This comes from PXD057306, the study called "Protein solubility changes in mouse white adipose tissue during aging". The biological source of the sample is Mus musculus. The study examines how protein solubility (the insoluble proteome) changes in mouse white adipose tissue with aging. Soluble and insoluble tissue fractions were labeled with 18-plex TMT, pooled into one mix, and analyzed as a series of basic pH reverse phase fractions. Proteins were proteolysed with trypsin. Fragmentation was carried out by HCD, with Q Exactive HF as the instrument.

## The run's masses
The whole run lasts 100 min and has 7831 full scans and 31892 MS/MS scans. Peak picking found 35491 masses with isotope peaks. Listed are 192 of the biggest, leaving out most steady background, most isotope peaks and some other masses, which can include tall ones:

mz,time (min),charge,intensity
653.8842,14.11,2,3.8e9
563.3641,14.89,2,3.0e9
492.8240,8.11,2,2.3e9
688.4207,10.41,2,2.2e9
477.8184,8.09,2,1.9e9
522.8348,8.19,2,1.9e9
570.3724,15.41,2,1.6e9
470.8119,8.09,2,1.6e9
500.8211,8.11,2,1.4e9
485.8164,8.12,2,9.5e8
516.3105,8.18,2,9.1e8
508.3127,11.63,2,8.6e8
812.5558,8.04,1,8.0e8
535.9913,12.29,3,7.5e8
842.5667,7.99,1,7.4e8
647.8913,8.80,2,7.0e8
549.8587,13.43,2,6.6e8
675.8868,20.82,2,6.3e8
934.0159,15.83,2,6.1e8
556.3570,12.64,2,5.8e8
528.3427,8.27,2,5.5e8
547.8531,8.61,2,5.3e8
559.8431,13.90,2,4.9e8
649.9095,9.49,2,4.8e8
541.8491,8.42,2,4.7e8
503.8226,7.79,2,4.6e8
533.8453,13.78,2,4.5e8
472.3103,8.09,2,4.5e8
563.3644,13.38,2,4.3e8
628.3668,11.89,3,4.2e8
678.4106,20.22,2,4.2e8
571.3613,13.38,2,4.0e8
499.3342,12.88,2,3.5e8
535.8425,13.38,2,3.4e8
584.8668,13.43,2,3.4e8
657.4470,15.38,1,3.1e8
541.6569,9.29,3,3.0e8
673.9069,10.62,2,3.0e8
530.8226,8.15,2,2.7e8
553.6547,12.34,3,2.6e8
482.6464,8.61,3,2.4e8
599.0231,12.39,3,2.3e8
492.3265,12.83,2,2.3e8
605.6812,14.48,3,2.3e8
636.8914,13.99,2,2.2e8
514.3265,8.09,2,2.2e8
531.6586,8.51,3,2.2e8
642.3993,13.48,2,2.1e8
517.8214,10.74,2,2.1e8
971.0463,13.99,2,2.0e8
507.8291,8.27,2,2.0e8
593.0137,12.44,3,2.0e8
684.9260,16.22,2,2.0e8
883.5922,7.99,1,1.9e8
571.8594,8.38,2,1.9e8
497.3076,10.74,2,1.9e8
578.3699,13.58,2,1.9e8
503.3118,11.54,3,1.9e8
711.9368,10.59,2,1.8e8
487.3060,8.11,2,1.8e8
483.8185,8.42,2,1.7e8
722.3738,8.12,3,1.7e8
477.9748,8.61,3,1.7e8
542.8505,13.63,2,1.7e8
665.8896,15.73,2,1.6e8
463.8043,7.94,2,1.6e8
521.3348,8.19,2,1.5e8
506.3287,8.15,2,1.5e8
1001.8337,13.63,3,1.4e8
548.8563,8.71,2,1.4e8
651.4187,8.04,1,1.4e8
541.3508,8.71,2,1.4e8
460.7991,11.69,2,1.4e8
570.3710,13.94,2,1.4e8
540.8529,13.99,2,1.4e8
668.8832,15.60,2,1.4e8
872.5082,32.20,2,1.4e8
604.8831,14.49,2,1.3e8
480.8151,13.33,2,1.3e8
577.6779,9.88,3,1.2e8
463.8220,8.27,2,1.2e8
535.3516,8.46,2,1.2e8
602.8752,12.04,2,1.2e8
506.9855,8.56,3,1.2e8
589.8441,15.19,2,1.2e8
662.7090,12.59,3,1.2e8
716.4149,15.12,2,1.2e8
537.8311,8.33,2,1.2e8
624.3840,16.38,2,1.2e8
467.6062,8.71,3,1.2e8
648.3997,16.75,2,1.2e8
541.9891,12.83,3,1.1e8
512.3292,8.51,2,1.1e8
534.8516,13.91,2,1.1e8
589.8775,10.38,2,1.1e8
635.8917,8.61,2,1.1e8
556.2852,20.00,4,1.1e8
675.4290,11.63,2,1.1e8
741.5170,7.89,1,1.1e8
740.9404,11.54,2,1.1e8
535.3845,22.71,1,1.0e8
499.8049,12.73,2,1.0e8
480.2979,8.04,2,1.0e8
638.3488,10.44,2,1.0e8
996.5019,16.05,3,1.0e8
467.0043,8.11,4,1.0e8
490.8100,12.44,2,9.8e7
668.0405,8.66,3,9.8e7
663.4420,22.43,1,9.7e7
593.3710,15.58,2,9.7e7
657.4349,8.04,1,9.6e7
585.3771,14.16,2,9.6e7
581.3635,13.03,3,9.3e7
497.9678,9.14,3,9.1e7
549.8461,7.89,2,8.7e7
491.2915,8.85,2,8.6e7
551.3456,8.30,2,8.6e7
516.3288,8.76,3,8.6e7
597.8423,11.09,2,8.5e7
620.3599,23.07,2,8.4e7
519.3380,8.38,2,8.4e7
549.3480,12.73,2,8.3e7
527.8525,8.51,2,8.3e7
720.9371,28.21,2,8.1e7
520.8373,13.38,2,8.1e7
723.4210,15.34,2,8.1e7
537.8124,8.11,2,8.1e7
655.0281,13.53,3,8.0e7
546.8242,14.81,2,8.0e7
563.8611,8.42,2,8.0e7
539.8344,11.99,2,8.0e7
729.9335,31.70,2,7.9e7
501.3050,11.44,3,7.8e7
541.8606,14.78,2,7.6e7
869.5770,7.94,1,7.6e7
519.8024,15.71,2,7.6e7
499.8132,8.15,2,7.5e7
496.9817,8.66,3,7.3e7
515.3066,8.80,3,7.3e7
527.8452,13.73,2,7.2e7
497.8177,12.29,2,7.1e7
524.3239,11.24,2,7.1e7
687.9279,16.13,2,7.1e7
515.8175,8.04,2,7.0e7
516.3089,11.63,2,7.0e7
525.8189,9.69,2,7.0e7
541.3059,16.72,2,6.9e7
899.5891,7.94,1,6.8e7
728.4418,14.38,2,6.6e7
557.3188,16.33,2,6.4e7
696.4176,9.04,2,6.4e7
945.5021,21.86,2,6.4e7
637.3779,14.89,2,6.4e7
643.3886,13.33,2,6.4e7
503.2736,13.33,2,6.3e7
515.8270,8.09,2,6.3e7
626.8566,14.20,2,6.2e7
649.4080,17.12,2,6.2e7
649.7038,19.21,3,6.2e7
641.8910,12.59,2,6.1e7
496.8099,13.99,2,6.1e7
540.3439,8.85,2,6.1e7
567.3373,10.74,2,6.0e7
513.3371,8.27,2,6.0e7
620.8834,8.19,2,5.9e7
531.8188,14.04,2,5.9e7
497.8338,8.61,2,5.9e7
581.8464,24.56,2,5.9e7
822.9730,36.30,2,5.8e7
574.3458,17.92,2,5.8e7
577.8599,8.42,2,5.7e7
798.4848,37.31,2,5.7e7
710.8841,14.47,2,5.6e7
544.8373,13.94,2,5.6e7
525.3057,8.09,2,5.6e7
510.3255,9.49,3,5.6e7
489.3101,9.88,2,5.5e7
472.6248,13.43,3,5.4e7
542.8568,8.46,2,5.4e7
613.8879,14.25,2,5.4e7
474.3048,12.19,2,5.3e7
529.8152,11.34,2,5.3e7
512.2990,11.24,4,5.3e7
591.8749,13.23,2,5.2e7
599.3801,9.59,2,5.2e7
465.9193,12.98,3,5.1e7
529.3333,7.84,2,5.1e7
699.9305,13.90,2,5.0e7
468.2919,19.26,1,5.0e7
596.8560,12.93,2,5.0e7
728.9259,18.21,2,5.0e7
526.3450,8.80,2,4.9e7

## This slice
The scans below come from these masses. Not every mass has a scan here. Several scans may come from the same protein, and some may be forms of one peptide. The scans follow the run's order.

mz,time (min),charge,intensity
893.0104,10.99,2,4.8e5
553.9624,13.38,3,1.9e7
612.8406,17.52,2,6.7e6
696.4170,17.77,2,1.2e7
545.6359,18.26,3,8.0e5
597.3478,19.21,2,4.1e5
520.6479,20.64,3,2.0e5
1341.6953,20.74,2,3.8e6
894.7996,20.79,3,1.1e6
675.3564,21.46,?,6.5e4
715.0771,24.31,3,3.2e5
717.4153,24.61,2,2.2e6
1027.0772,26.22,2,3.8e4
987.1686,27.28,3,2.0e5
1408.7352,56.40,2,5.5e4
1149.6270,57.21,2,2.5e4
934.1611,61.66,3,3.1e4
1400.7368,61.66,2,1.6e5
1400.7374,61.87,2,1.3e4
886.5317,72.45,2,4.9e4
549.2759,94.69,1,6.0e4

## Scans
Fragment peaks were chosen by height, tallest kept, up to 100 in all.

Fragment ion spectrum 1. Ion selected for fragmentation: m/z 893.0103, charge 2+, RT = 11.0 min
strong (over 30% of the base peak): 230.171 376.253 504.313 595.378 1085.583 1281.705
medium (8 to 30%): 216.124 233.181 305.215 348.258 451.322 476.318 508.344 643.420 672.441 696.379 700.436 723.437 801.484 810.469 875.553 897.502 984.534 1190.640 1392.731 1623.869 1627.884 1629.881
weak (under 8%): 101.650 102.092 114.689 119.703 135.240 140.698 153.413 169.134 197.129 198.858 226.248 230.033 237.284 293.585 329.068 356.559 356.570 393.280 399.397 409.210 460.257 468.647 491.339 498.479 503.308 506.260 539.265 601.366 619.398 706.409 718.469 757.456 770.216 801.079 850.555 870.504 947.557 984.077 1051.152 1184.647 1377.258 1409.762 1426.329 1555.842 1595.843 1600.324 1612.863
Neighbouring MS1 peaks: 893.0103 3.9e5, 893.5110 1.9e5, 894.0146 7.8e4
Peak labels:
y1	451.322
y2	508.344
y3	595.378
y4	723.437
y5	810.469
y6	897.502
y7	984.534
y8	1085.583
y9	1184.647
y10	1281.705
y11	1409.762
b1	376.253
b2	504.313
b3	601.366
b4	700.436
b5	801.484
b9	1190.640
y4-NH3	706.409
y11-NH3	1392.731
y11-H2O²⁺	696.379
b6-H2O	870.504
a1	348.258
a2	476.318
a4	672.441
int(PV-CO)	169.134
int(PV)	197.129
tag ion	305.215
Putative peptide: [+304.2071]-AQPVTSSSQSGK[+304.2071] [99%]
From: GTPase IMAP family member 8 (Gimap8, Q75N62)

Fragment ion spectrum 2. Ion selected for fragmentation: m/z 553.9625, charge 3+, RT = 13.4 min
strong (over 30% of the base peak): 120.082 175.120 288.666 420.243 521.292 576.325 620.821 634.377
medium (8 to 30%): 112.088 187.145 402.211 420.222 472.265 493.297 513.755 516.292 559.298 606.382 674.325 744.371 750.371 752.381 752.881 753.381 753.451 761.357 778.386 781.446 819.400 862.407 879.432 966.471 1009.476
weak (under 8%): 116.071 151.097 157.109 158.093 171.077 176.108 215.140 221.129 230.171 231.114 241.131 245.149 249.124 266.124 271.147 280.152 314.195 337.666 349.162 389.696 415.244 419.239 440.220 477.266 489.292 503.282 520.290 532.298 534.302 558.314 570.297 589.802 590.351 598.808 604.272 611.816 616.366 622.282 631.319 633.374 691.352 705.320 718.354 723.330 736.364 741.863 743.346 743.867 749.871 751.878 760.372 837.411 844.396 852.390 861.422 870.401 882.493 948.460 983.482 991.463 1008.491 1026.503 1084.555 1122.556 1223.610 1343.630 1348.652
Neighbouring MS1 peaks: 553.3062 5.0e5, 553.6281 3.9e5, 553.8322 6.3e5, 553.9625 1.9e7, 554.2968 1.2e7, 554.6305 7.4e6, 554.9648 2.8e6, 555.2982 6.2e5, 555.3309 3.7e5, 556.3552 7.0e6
Peak labels:
y1	175.120
y4	489.292
y4²⁺	245.149
y5	576.325
y5²⁺	288.666
y6	691.352
y7	778.386
y7²⁺	389.696
y8	879.432
y8²⁺	440.220
y9	1026.503
y9²⁺	513.755
y10²⁺	570.297
y11²⁺	620.821
b1	420.243
b2	521.292
b3	634.377
b4	781.446
b5	882.493
b7	1084.555
y1-H2O	157.109
y1-NH3	158.093
y2-NH3	314.195
y3-NH3	415.244
y4-NH3	472.265
y5-H2O	558.314
y5-NH3	559.298
y5-NH3²⁺	280.152
y6-NH3	674.325
y6-NH3²⁺	337.666
y7-H2O	760.372
y7-NH3	761.357
y8-H2O	861.422
y8-NH3	862.407
y9-H2O	1008.491
y9-NH3	1009.476
y10-NH3	1122.556
y11-NH3	1223.610
y11-H2O²⁺	611.816
b2-H2O	503.282
b3-H2O	616.366
a2	493.297
a3	606.382
a4	753.451
int(TL-CO)	187.145
int(TL)	215.140
int(FT-CO)	221.129
int(FT-H2O)	231.114
int(FT)	249.124
int(SGTR)	402.211
imm(R-NH3)	112.088
imm(F)	120.082
Putative peptide: [+304.2071]-DTLFTSDSGTRR [99%]
From: Collagen alpha-1(XIV) chain (Col14a1, Q80X19)

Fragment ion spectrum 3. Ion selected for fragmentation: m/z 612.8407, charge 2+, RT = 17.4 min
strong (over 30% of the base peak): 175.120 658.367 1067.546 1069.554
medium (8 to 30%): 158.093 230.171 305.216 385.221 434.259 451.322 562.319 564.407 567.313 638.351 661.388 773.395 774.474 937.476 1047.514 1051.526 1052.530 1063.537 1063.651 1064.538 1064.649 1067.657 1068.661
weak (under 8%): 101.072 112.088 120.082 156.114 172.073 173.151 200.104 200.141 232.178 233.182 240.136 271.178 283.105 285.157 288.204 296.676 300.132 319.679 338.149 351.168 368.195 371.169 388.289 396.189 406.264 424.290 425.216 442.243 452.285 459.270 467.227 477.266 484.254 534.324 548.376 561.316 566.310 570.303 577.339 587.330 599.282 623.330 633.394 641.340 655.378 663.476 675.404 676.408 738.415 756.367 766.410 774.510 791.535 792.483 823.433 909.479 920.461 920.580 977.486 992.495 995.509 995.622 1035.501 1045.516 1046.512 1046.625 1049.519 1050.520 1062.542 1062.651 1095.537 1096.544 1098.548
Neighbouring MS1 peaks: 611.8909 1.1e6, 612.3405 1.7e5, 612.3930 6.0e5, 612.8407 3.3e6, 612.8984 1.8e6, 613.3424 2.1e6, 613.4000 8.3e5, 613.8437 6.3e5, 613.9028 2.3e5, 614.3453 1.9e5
Peak labels:
y1	175.120
y2	288.204
y4	459.270
y5	587.330
y6	658.367
y7	773.395
b1	452.285
b2	567.313
b3	638.351
b4	766.410
b5	823.433
b6	937.476
y1-NH3	158.093
y2-NH3	271.178
y3-NH3	385.221
y4-NH3	442.243
y5-NH3	570.303
y6-NH3	641.340
y7-NH3	756.367
a1	424.290
a4	738.415
a6	909.479
int(GNL)	285.157
int(QGN)	300.132
int(AQGN)	371.169
imm(Q)	101.072
imm(R-NH3)	112.088
imm(F)	120.082
tag ion	305.216
Putative peptide: [+304.2071]-FDAQGNLR [99%]
From: Phosphoenolpyruvate carboxykinase, cytosolic [GTP] (Pck1, Q9Z2V4)

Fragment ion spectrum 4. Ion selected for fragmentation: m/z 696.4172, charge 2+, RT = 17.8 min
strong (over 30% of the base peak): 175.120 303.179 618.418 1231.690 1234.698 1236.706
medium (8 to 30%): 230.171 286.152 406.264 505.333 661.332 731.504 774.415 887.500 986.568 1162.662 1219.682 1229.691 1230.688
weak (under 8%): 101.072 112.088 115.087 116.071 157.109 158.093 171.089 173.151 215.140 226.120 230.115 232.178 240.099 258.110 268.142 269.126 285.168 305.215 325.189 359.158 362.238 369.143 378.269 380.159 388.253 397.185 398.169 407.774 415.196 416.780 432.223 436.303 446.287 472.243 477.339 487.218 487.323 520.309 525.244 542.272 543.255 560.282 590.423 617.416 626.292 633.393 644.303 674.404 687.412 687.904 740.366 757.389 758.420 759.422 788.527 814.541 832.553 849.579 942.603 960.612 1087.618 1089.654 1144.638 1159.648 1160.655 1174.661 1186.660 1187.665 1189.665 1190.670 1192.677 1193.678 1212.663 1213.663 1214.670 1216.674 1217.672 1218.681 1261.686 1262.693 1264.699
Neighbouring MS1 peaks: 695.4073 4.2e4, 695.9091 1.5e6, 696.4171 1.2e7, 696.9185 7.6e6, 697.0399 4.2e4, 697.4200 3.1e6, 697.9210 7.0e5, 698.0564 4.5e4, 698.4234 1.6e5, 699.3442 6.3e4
Peak labels:
y1	175.120
y2	303.179
y3	432.223
y4	560.282
y5	661.332
y6	774.415
y7	887.500
y8	986.568
b1	406.264
b2	505.333
b3	618.418
b4	731.504
b5	832.553
b6	960.612
b7	1089.654
y1-H2O	157.109
y1-NH3	158.093
y2-H2O	285.168
y2-NH3	286.152
y3-NH3	415.196
y4-H2O	542.272
y4-NH3	543.255
y5-NH3	644.303
y6-NH3	757.389
b2-H2O	487.323
b5-H2O	814.541
b6-H2O	942.603
a1	378.269
a2	477.339
a3	590.423
precursor-H2O²⁺	687.412
precursor-NH3²⁺	687.904
int(IT)	215.140
int(TQ)	230.115
int(QE-H2O)	240.099
int(QE)	258.110
int(TQE)	359.158
int(ITQE)	472.243
int(TQEQ)	487.218
imm(Q)	101.072
imm(R-NH3)	112.088
tag ion	305.215
Putative peptide: [+304.2071]-TVIITQEQR [99%]
From: Phosphoenolpyruvate carboxykinase, cytosolic [GTP] (Pck1, Q9Z2V4)

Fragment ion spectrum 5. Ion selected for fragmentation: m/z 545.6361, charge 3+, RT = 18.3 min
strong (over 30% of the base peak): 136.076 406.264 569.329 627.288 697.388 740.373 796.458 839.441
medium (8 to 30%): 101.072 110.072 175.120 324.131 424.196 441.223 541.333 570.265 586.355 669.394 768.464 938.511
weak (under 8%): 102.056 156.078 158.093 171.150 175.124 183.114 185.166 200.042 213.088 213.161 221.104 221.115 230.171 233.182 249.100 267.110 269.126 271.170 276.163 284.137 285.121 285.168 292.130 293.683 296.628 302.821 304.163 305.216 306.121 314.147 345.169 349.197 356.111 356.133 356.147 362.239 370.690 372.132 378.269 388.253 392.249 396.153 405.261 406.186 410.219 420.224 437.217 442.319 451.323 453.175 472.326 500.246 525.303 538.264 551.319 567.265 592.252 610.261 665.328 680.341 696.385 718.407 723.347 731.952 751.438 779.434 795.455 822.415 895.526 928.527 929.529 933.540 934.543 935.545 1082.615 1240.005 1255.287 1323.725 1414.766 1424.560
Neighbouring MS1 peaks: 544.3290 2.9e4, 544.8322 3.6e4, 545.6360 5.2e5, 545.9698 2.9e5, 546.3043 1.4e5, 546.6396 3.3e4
Peak labels:
y1	175.120
y2	304.163
y3	441.223
y3²⁺	221.115
y4	570.265
y5	627.288
y5²⁺	314.147
y6	740.373
y6²⁺	370.690
y7	839.441
y7²⁺	420.224
y8	938.511
b1	406.264
b2	569.329
b3	697.388
b4	796.458
b5	895.526
y1-NH3	158.093
y3-NH3	424.196
y5-NH3	610.261
y6-NH3	723.347
y7-NH3	822.415
b2-H2O	551.319
b4-NH3	779.434
a1	378.269
a2	541.333
a3	669.394
a4	768.464
int(VL-CO)	185.166
int(VL)	213.161
int(EH-H2O)	249.100
int(EH)	267.110
int(YQ)	292.130
int(GEH-H2O)	306.121
int(GEH)	324.131
int(EHE)	396.153
int(LGEH)	437.217
int(GEHE)	453.175
imm(Q)	101.072
imm(E)	102.056
imm(H)	110.072
imm(Y)	136.076
tag ion	305.216
Putative peptide: [+304.2071]-TYQVVLGEHER [99%]
From: Chymotrypsin-like elastase family member 3B (Cela3b, Q9CQ52)

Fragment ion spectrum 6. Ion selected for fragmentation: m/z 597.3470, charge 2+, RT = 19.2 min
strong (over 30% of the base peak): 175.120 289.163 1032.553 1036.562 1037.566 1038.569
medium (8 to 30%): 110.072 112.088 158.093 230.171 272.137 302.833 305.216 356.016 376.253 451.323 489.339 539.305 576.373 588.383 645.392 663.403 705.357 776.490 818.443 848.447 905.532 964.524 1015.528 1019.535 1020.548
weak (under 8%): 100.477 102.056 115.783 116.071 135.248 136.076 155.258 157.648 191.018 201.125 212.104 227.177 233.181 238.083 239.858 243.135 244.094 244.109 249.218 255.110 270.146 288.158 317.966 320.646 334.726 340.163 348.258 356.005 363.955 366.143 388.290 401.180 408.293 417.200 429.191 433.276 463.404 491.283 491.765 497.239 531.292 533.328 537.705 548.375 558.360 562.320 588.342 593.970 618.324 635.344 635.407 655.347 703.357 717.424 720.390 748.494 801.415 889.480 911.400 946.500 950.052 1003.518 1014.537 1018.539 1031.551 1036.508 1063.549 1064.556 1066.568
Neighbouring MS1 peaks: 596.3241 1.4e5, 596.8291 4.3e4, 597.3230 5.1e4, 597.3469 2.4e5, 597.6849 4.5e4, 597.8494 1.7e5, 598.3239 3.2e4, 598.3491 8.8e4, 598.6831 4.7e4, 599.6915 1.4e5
Peak labels:
y1	175.120
y2	289.163
y4	531.292
y5	618.324
y6	705.357
y7	818.443
b1	376.253
b2	489.339
b3	576.373
b4	663.403
b5	776.490
b6	905.532
y1-NH3	158.093
y2-NH3	272.137
y3-NH3	401.180
y7-NH3	801.415
b3-H2O	558.360
b4-H2O	645.392
a1	348.258
a3	548.375
a4	635.407
a5	748.494
precursor-H2O²⁺	588.342
int(LSS-H2O)	270.146
int(LSS)	288.158
int(SSLE)	417.200
imm(E)	102.056
imm(R-NH3)	112.088
tag ion	305.216
Putative peptide: [+304.2071]-ALSSLENR [99%]
From: Transmembrane protein 143 (Tmem143, Q8VD26)

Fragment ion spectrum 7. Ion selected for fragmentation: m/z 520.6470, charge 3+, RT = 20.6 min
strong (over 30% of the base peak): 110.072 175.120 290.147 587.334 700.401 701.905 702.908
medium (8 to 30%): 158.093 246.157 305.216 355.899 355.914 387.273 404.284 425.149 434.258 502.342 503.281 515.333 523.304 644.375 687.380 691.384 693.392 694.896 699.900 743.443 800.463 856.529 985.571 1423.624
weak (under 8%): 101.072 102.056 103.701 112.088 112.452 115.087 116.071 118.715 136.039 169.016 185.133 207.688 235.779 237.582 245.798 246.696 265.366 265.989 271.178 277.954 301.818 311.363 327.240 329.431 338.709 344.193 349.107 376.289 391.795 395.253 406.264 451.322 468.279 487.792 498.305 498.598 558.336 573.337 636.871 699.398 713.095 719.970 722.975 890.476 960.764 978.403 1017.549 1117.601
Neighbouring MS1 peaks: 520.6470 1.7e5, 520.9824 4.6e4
Peak labels:
y1	175.120
y3	387.273
y4	515.333
y5	644.375
y6	743.443
y7	856.529
y8	985.571
b6²⁺	523.304
b7²⁺	587.334
b8²⁺	636.871
y1-NH3	158.093
y2-NH3	271.178
y4-NH3	498.305
b2-NH3	558.336
b3-NH3	687.380
b3-NH3²⁺	344.193
b4-NH3	800.463
imm(Q)	101.072
imm(E)	102.056
imm(R-NH3)	112.088
tag ion	305.216
Putative peptide: [+304.2071]-NREIVEQVIR [99%]
From: Hydroxylysine kinase (Hykk, Q5U5V2)

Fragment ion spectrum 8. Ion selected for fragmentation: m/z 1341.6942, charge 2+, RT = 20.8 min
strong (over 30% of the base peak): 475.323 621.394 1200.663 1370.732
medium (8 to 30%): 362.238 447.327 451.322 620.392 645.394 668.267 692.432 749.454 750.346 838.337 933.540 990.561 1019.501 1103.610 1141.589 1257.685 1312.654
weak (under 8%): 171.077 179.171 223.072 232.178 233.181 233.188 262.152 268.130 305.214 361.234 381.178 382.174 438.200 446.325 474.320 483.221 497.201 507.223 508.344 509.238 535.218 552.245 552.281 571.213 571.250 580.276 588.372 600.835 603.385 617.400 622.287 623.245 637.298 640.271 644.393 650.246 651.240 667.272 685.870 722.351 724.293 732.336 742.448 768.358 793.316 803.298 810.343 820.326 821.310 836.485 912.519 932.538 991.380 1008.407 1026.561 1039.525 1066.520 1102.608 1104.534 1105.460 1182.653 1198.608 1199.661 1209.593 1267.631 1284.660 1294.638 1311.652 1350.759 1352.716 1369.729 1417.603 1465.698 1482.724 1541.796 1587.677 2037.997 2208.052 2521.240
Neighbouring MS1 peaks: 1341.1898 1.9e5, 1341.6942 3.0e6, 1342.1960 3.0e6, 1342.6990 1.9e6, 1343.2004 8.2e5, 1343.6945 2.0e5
Peak labels:
y1	451.322
y7	1102.608
y8	1199.661
y10	1369.729
y12	1541.796
b1	362.238
b9	1141.589
b10	1198.608
y10-NH3	1352.716
tag ion	305.214
Putative peptide: [+304.2071]-GEAGDPGRPGDLGPVGYQGM[+15.9949]K[+304.2071] [90%]
From: Collagen alpha-1(VI) chain (Col6a1, Q04857)

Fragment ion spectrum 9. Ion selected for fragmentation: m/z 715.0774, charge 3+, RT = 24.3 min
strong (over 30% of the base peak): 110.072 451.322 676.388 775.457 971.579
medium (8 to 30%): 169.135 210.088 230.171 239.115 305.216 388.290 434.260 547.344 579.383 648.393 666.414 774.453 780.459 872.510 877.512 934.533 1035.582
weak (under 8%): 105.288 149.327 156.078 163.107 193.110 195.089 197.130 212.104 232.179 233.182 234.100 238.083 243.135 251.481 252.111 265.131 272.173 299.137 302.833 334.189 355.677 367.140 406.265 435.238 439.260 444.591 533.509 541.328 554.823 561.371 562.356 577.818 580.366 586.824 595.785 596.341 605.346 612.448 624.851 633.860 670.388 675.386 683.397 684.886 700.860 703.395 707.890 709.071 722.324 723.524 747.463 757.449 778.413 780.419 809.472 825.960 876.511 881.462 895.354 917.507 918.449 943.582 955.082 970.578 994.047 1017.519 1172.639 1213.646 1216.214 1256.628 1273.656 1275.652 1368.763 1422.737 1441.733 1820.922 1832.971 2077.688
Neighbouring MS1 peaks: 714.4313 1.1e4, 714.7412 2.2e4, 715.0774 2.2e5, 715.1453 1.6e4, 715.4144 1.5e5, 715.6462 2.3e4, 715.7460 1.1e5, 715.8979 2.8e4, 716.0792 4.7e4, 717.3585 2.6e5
Peak labels:
y1	451.322
y2	579.383
y3	666.414
y4	780.459
y5	877.512
y5²⁺	439.260
y6	934.533
y7	1035.582
y8	1172.639
y8²⁺	586.824
y10	1368.763
y10²⁺	684.886
b1	434.260
b2	547.344
b3	676.388
b4	775.457
b5	872.510
b6	971.579
b7²⁺	554.823
b8²⁺	605.346
b9²⁺	633.860
y2-H2O	561.371
y2-NH3	562.356
y6-NH3	917.507
y8-H2O²⁺	577.818
b4-H2O	757.449
b8-H2O²⁺	596.341
b9-H2O²⁺	624.851
a1	406.265
a3	648.393
a4	747.463
a6	943.582
precursor-H2O³⁺	709.071
int(VP-CO)	169.135
int(VP)	197.130
int(PN)	212.104
int(HT)	239.115
int(LE)	243.135
int(PNS)	299.137
int(PVH)	334.189
int(PVHT)	435.238
imm(H)	110.072
tag ion	305.216
Putative peptide: [+304.2071]-ELEVPVHTGPNSQK[+304.2071] [99%]
From: A-kinase anchor protein 12 (Akap12, Q9WTQ5)

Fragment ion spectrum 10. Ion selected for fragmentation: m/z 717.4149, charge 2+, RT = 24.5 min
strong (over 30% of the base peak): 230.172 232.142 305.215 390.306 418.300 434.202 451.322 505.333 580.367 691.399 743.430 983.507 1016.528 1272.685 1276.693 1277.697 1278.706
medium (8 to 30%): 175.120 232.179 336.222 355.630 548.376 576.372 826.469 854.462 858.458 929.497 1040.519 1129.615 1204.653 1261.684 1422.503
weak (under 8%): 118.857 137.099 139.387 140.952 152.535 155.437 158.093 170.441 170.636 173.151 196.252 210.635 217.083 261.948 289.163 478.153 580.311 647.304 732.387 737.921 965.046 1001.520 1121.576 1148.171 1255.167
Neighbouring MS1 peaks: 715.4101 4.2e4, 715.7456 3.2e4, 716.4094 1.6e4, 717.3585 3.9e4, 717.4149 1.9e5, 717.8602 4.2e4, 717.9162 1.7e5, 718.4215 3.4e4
Peak labels:
y1	451.322
y2	580.367
y3	743.430
y4	858.458
y5	929.497
y6	1016.528
b1	418.300
b2	505.333
b3	576.372
b4	691.399
b5	854.462
b6	983.507
a1	390.306
a3	548.376
a5	826.469
tag ion	305.215
Putative peptide: [+304.2071]-LSADYEK[+304.2071] [90%]
From: A-kinase anchor protein 12 (Akap12, Q9WTQ5)

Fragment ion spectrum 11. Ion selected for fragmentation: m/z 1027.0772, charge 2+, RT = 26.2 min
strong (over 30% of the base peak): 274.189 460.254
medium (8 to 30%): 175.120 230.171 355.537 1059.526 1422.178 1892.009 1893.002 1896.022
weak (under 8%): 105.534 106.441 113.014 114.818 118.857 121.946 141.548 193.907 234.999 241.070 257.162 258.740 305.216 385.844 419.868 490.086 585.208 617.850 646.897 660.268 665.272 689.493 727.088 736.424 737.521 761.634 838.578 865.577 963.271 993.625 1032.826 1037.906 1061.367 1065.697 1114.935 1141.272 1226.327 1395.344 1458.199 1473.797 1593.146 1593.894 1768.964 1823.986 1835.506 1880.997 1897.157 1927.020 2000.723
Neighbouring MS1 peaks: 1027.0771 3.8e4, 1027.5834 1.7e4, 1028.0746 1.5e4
Peak labels:
y1	175.120
y2	274.189
y4	460.254
y9	1059.526
b1	737.521
b2	865.577
b6²⁺	646.897
b8	1593.894
y2-NH3	257.162
tag ion	305.216
Putative peptide: [+304.2071]-K[+304.2071]QEVQAWDGEVR [99%]
From: Ubiquitin carboxyl-terminal hydrolase 5 (Usp5, P56399)

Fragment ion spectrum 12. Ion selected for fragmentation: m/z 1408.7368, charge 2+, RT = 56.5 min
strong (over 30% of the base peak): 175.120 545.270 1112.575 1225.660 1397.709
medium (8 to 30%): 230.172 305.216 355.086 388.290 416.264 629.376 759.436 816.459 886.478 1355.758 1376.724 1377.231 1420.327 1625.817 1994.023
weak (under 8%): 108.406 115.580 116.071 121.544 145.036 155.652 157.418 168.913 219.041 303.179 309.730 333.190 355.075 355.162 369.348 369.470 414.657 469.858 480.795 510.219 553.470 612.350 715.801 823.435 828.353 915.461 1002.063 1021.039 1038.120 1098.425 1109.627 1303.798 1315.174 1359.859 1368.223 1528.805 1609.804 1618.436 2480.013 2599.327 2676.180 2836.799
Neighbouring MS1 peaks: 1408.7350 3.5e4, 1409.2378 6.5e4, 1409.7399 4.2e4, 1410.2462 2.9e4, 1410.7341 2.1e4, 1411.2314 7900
Peak labels:
y1	175.120
y2	303.179
y3	416.264
y5	629.376
y7	886.478
y9	1112.575
y10	1225.660
y12	1397.709
y14	1625.817
y18	1994.023
b4	823.435
y5-NH3	612.350
b4-CH4SO	759.436
b5-CH4SO	816.459
b10-CH4SO	1355.758
precursor-CH4SO²⁺	1376.724
int(PEQ)	355.162
tag ion	305.216
precursor-CH4SO²⁺+i	1377.231
Putative peptide: [+42.0106]-SM[+15.9949]NK[+304.2071]GPTLLDGDLPEQENVLQR [90%]
From: Perilipin-1 (Plin1, Q8CGN5)

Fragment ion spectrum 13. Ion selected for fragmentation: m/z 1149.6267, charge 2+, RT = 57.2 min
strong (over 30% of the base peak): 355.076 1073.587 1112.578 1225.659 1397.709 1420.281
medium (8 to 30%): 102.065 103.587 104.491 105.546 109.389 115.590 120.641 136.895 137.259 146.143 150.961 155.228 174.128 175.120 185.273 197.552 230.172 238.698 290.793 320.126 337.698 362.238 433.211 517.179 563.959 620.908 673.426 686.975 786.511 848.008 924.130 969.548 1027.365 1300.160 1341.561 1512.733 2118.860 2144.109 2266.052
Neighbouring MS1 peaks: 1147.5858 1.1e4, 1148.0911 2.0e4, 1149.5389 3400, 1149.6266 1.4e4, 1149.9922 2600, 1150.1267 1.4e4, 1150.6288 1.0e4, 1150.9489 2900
Relative to scan 12, this peptide measures about 518.22 Da lighter. Recurring here: that scan's y1, y9, y10 and y12.
Peak labels:
y1	175.120
y9	1112.578
y10	1225.659
y12	1397.709
y13	1512.733
b1	362.238
b4	673.426
b5	786.511
b8	1073.587
Putative peptide: [+304.2071]-GPTLLDGDLPEQENVLQR [90%]
From: Perilipin-1 (Plin1, Q8CGN5)

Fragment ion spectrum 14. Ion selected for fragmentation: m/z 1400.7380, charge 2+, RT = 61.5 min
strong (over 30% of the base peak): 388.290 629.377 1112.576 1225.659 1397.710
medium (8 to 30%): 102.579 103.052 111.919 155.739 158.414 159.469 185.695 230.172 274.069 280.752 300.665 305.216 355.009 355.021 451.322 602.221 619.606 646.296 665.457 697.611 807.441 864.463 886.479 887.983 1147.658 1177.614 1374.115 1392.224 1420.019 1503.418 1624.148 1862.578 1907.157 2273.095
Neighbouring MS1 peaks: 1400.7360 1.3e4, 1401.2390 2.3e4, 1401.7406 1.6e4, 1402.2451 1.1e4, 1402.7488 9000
Against scan 12, this peptide measures about 16.00 Da lighter. Shared peaks include that scan's y5, y7, y9, y10 and y12. Shifted by that mass: scan 12's b4 to 807.441.
Peak labels:
y5	629.377
y7	886.479
y9	1112.576
y10	1225.659
y12	1397.710
b4	807.441
b5	864.463
precursor-NH3²⁺	1392.224
tag ion	305.216
Putative peptide: [+42.0106]-SMNK[+304.2071]GPTLLDGDLPEQENVLQR [90%]
From: Perilipin-1 (Plin1, Q8CGN5)

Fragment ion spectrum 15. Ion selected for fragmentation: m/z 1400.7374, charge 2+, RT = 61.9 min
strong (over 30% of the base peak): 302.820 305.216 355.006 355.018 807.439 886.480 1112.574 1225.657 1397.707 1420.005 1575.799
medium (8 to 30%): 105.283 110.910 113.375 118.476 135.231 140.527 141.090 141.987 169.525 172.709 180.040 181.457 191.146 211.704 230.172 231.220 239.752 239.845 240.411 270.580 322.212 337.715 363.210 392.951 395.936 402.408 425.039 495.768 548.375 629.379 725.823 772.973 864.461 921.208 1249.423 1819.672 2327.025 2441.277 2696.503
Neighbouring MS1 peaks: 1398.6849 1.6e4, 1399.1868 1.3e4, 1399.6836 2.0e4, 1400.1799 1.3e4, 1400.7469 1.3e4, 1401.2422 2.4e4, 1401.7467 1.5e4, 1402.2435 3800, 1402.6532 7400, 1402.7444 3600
Same precursor as scan 14 and at about the same time. Recurring here: scan 14's b4, b5, y5, y7, y9, y10 and y12.
Peak labels:
y5	629.379
y7	886.480
y9	1112.574
y10	1225.657
y12	1397.707
b4	807.439
b5	864.461
b12	1575.799
tag ion	305.216
Putative peptide: [+42.0106]-SMNK[+304.2071]GPTLLDGDLPEQENVLQR [90%]
From: Perilipin-1 (Plin1, Q8CGN5)

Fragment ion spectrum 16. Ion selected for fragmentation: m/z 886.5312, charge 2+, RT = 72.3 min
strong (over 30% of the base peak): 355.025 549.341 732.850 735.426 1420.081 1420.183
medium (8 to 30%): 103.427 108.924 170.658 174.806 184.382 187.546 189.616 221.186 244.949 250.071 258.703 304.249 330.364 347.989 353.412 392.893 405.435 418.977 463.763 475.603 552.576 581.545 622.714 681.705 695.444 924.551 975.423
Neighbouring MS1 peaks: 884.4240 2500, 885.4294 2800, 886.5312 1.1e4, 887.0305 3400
Peak labels:
y6	924.551
b2	549.341
b3	735.426
Putative peptide: [+304.2071]-LMWIPVYGGK[+304.2071] [90%]
From: Collagen alpha-1(XIV) chain (Col14a1, Q80X19)

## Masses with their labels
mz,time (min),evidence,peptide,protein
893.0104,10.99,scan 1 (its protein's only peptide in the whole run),[+304.2071]-AQPVTSSSQSGK[+304.2071],Gimap8 (rests on one peptide)
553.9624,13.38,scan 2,[+304.2071]-DTLFTSDSGTRR,Col14a1
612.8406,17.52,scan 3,[+304.2071]-FDAQGNLR,Pck1
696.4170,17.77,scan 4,[+304.2071]-TVIITQEQR,Pck1
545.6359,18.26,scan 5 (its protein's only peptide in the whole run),[+304.2071]-TYQVVLGEHER,Cela3b (rests on one peptide)
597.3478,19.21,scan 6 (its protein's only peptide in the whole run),[+304.2071]-ALSSLENR,Tmem143 (rests on one peptide)
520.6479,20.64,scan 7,[+304.2071]-NREIVEQVIR,Hykk
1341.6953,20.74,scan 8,[+304.2071]-GEAGDPGRPGDLGPVGYQGM[+15.9949]K[+304.2071],Col6a1
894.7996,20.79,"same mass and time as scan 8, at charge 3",[+304.2071]-GEAGDPGRPGDLGPVGYQGM[+15.9949]K[+304.2071],Col6a1
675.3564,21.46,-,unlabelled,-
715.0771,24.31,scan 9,[+304.2071]-ELEVPVHTGPNSQK[+304.2071],Akap12
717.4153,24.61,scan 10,[+304.2071]-LSADYEK[+304.2071],Akap12
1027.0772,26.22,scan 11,[+304.2071]-K[+304.2071]QEVQAWDGEVR,Usp5
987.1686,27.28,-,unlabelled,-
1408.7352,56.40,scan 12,[+42.0106]-SM[+15.9949]NK[+304.2071]GPTLLDGDLPEQENVLQR,Plin1
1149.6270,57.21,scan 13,[+304.2071]-GPTLLDGDLPEQENVLQR,Plin1
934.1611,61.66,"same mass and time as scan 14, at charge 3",[+42.0106]-SMNK[+304.2071]GPTLLDGDLPEQENVLQR,Plin1
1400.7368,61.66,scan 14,[+42.0106]-SMNK[+304.2071]GPTLLDGDLPEQENVLQR,Plin1
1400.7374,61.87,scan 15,[+42.0106]-SMNK[+304.2071]GPTLLDGDLPEQENVLQR,Plin1
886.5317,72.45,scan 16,[+304.2071]-LMWIPVYGGK[+304.2071],Col14a1
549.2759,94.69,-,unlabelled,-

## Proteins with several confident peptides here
- Scans 2 and 16: 2 peptides of Collagen alpha-1(XIV) chain (Col14a1, Q80X19). These scans cover residues 657-666 and 1122-1133 of its 1797 residues.
- Scans 3 and 4: 2 peptides of Phosphoenolpyruvate carboxykinase, cytosolic [GTP] (Pck1, Q9Z2V4). These scans cover residues 92-100 and 317-324 of its 622 residues.
- Scans 9 and 10: 2 peptides of A-kinase anchor protein 12 (Akap12, Q9WTQ5). These scans cover residues 349-355 and 1251-1264 of its 1684 residues.
- Scans 12, 13, 14 and 15: 2 peptides of Perilipin-1 (Plin1, Q8CGN5). These scans cover residues 2-23 of its 517 residues.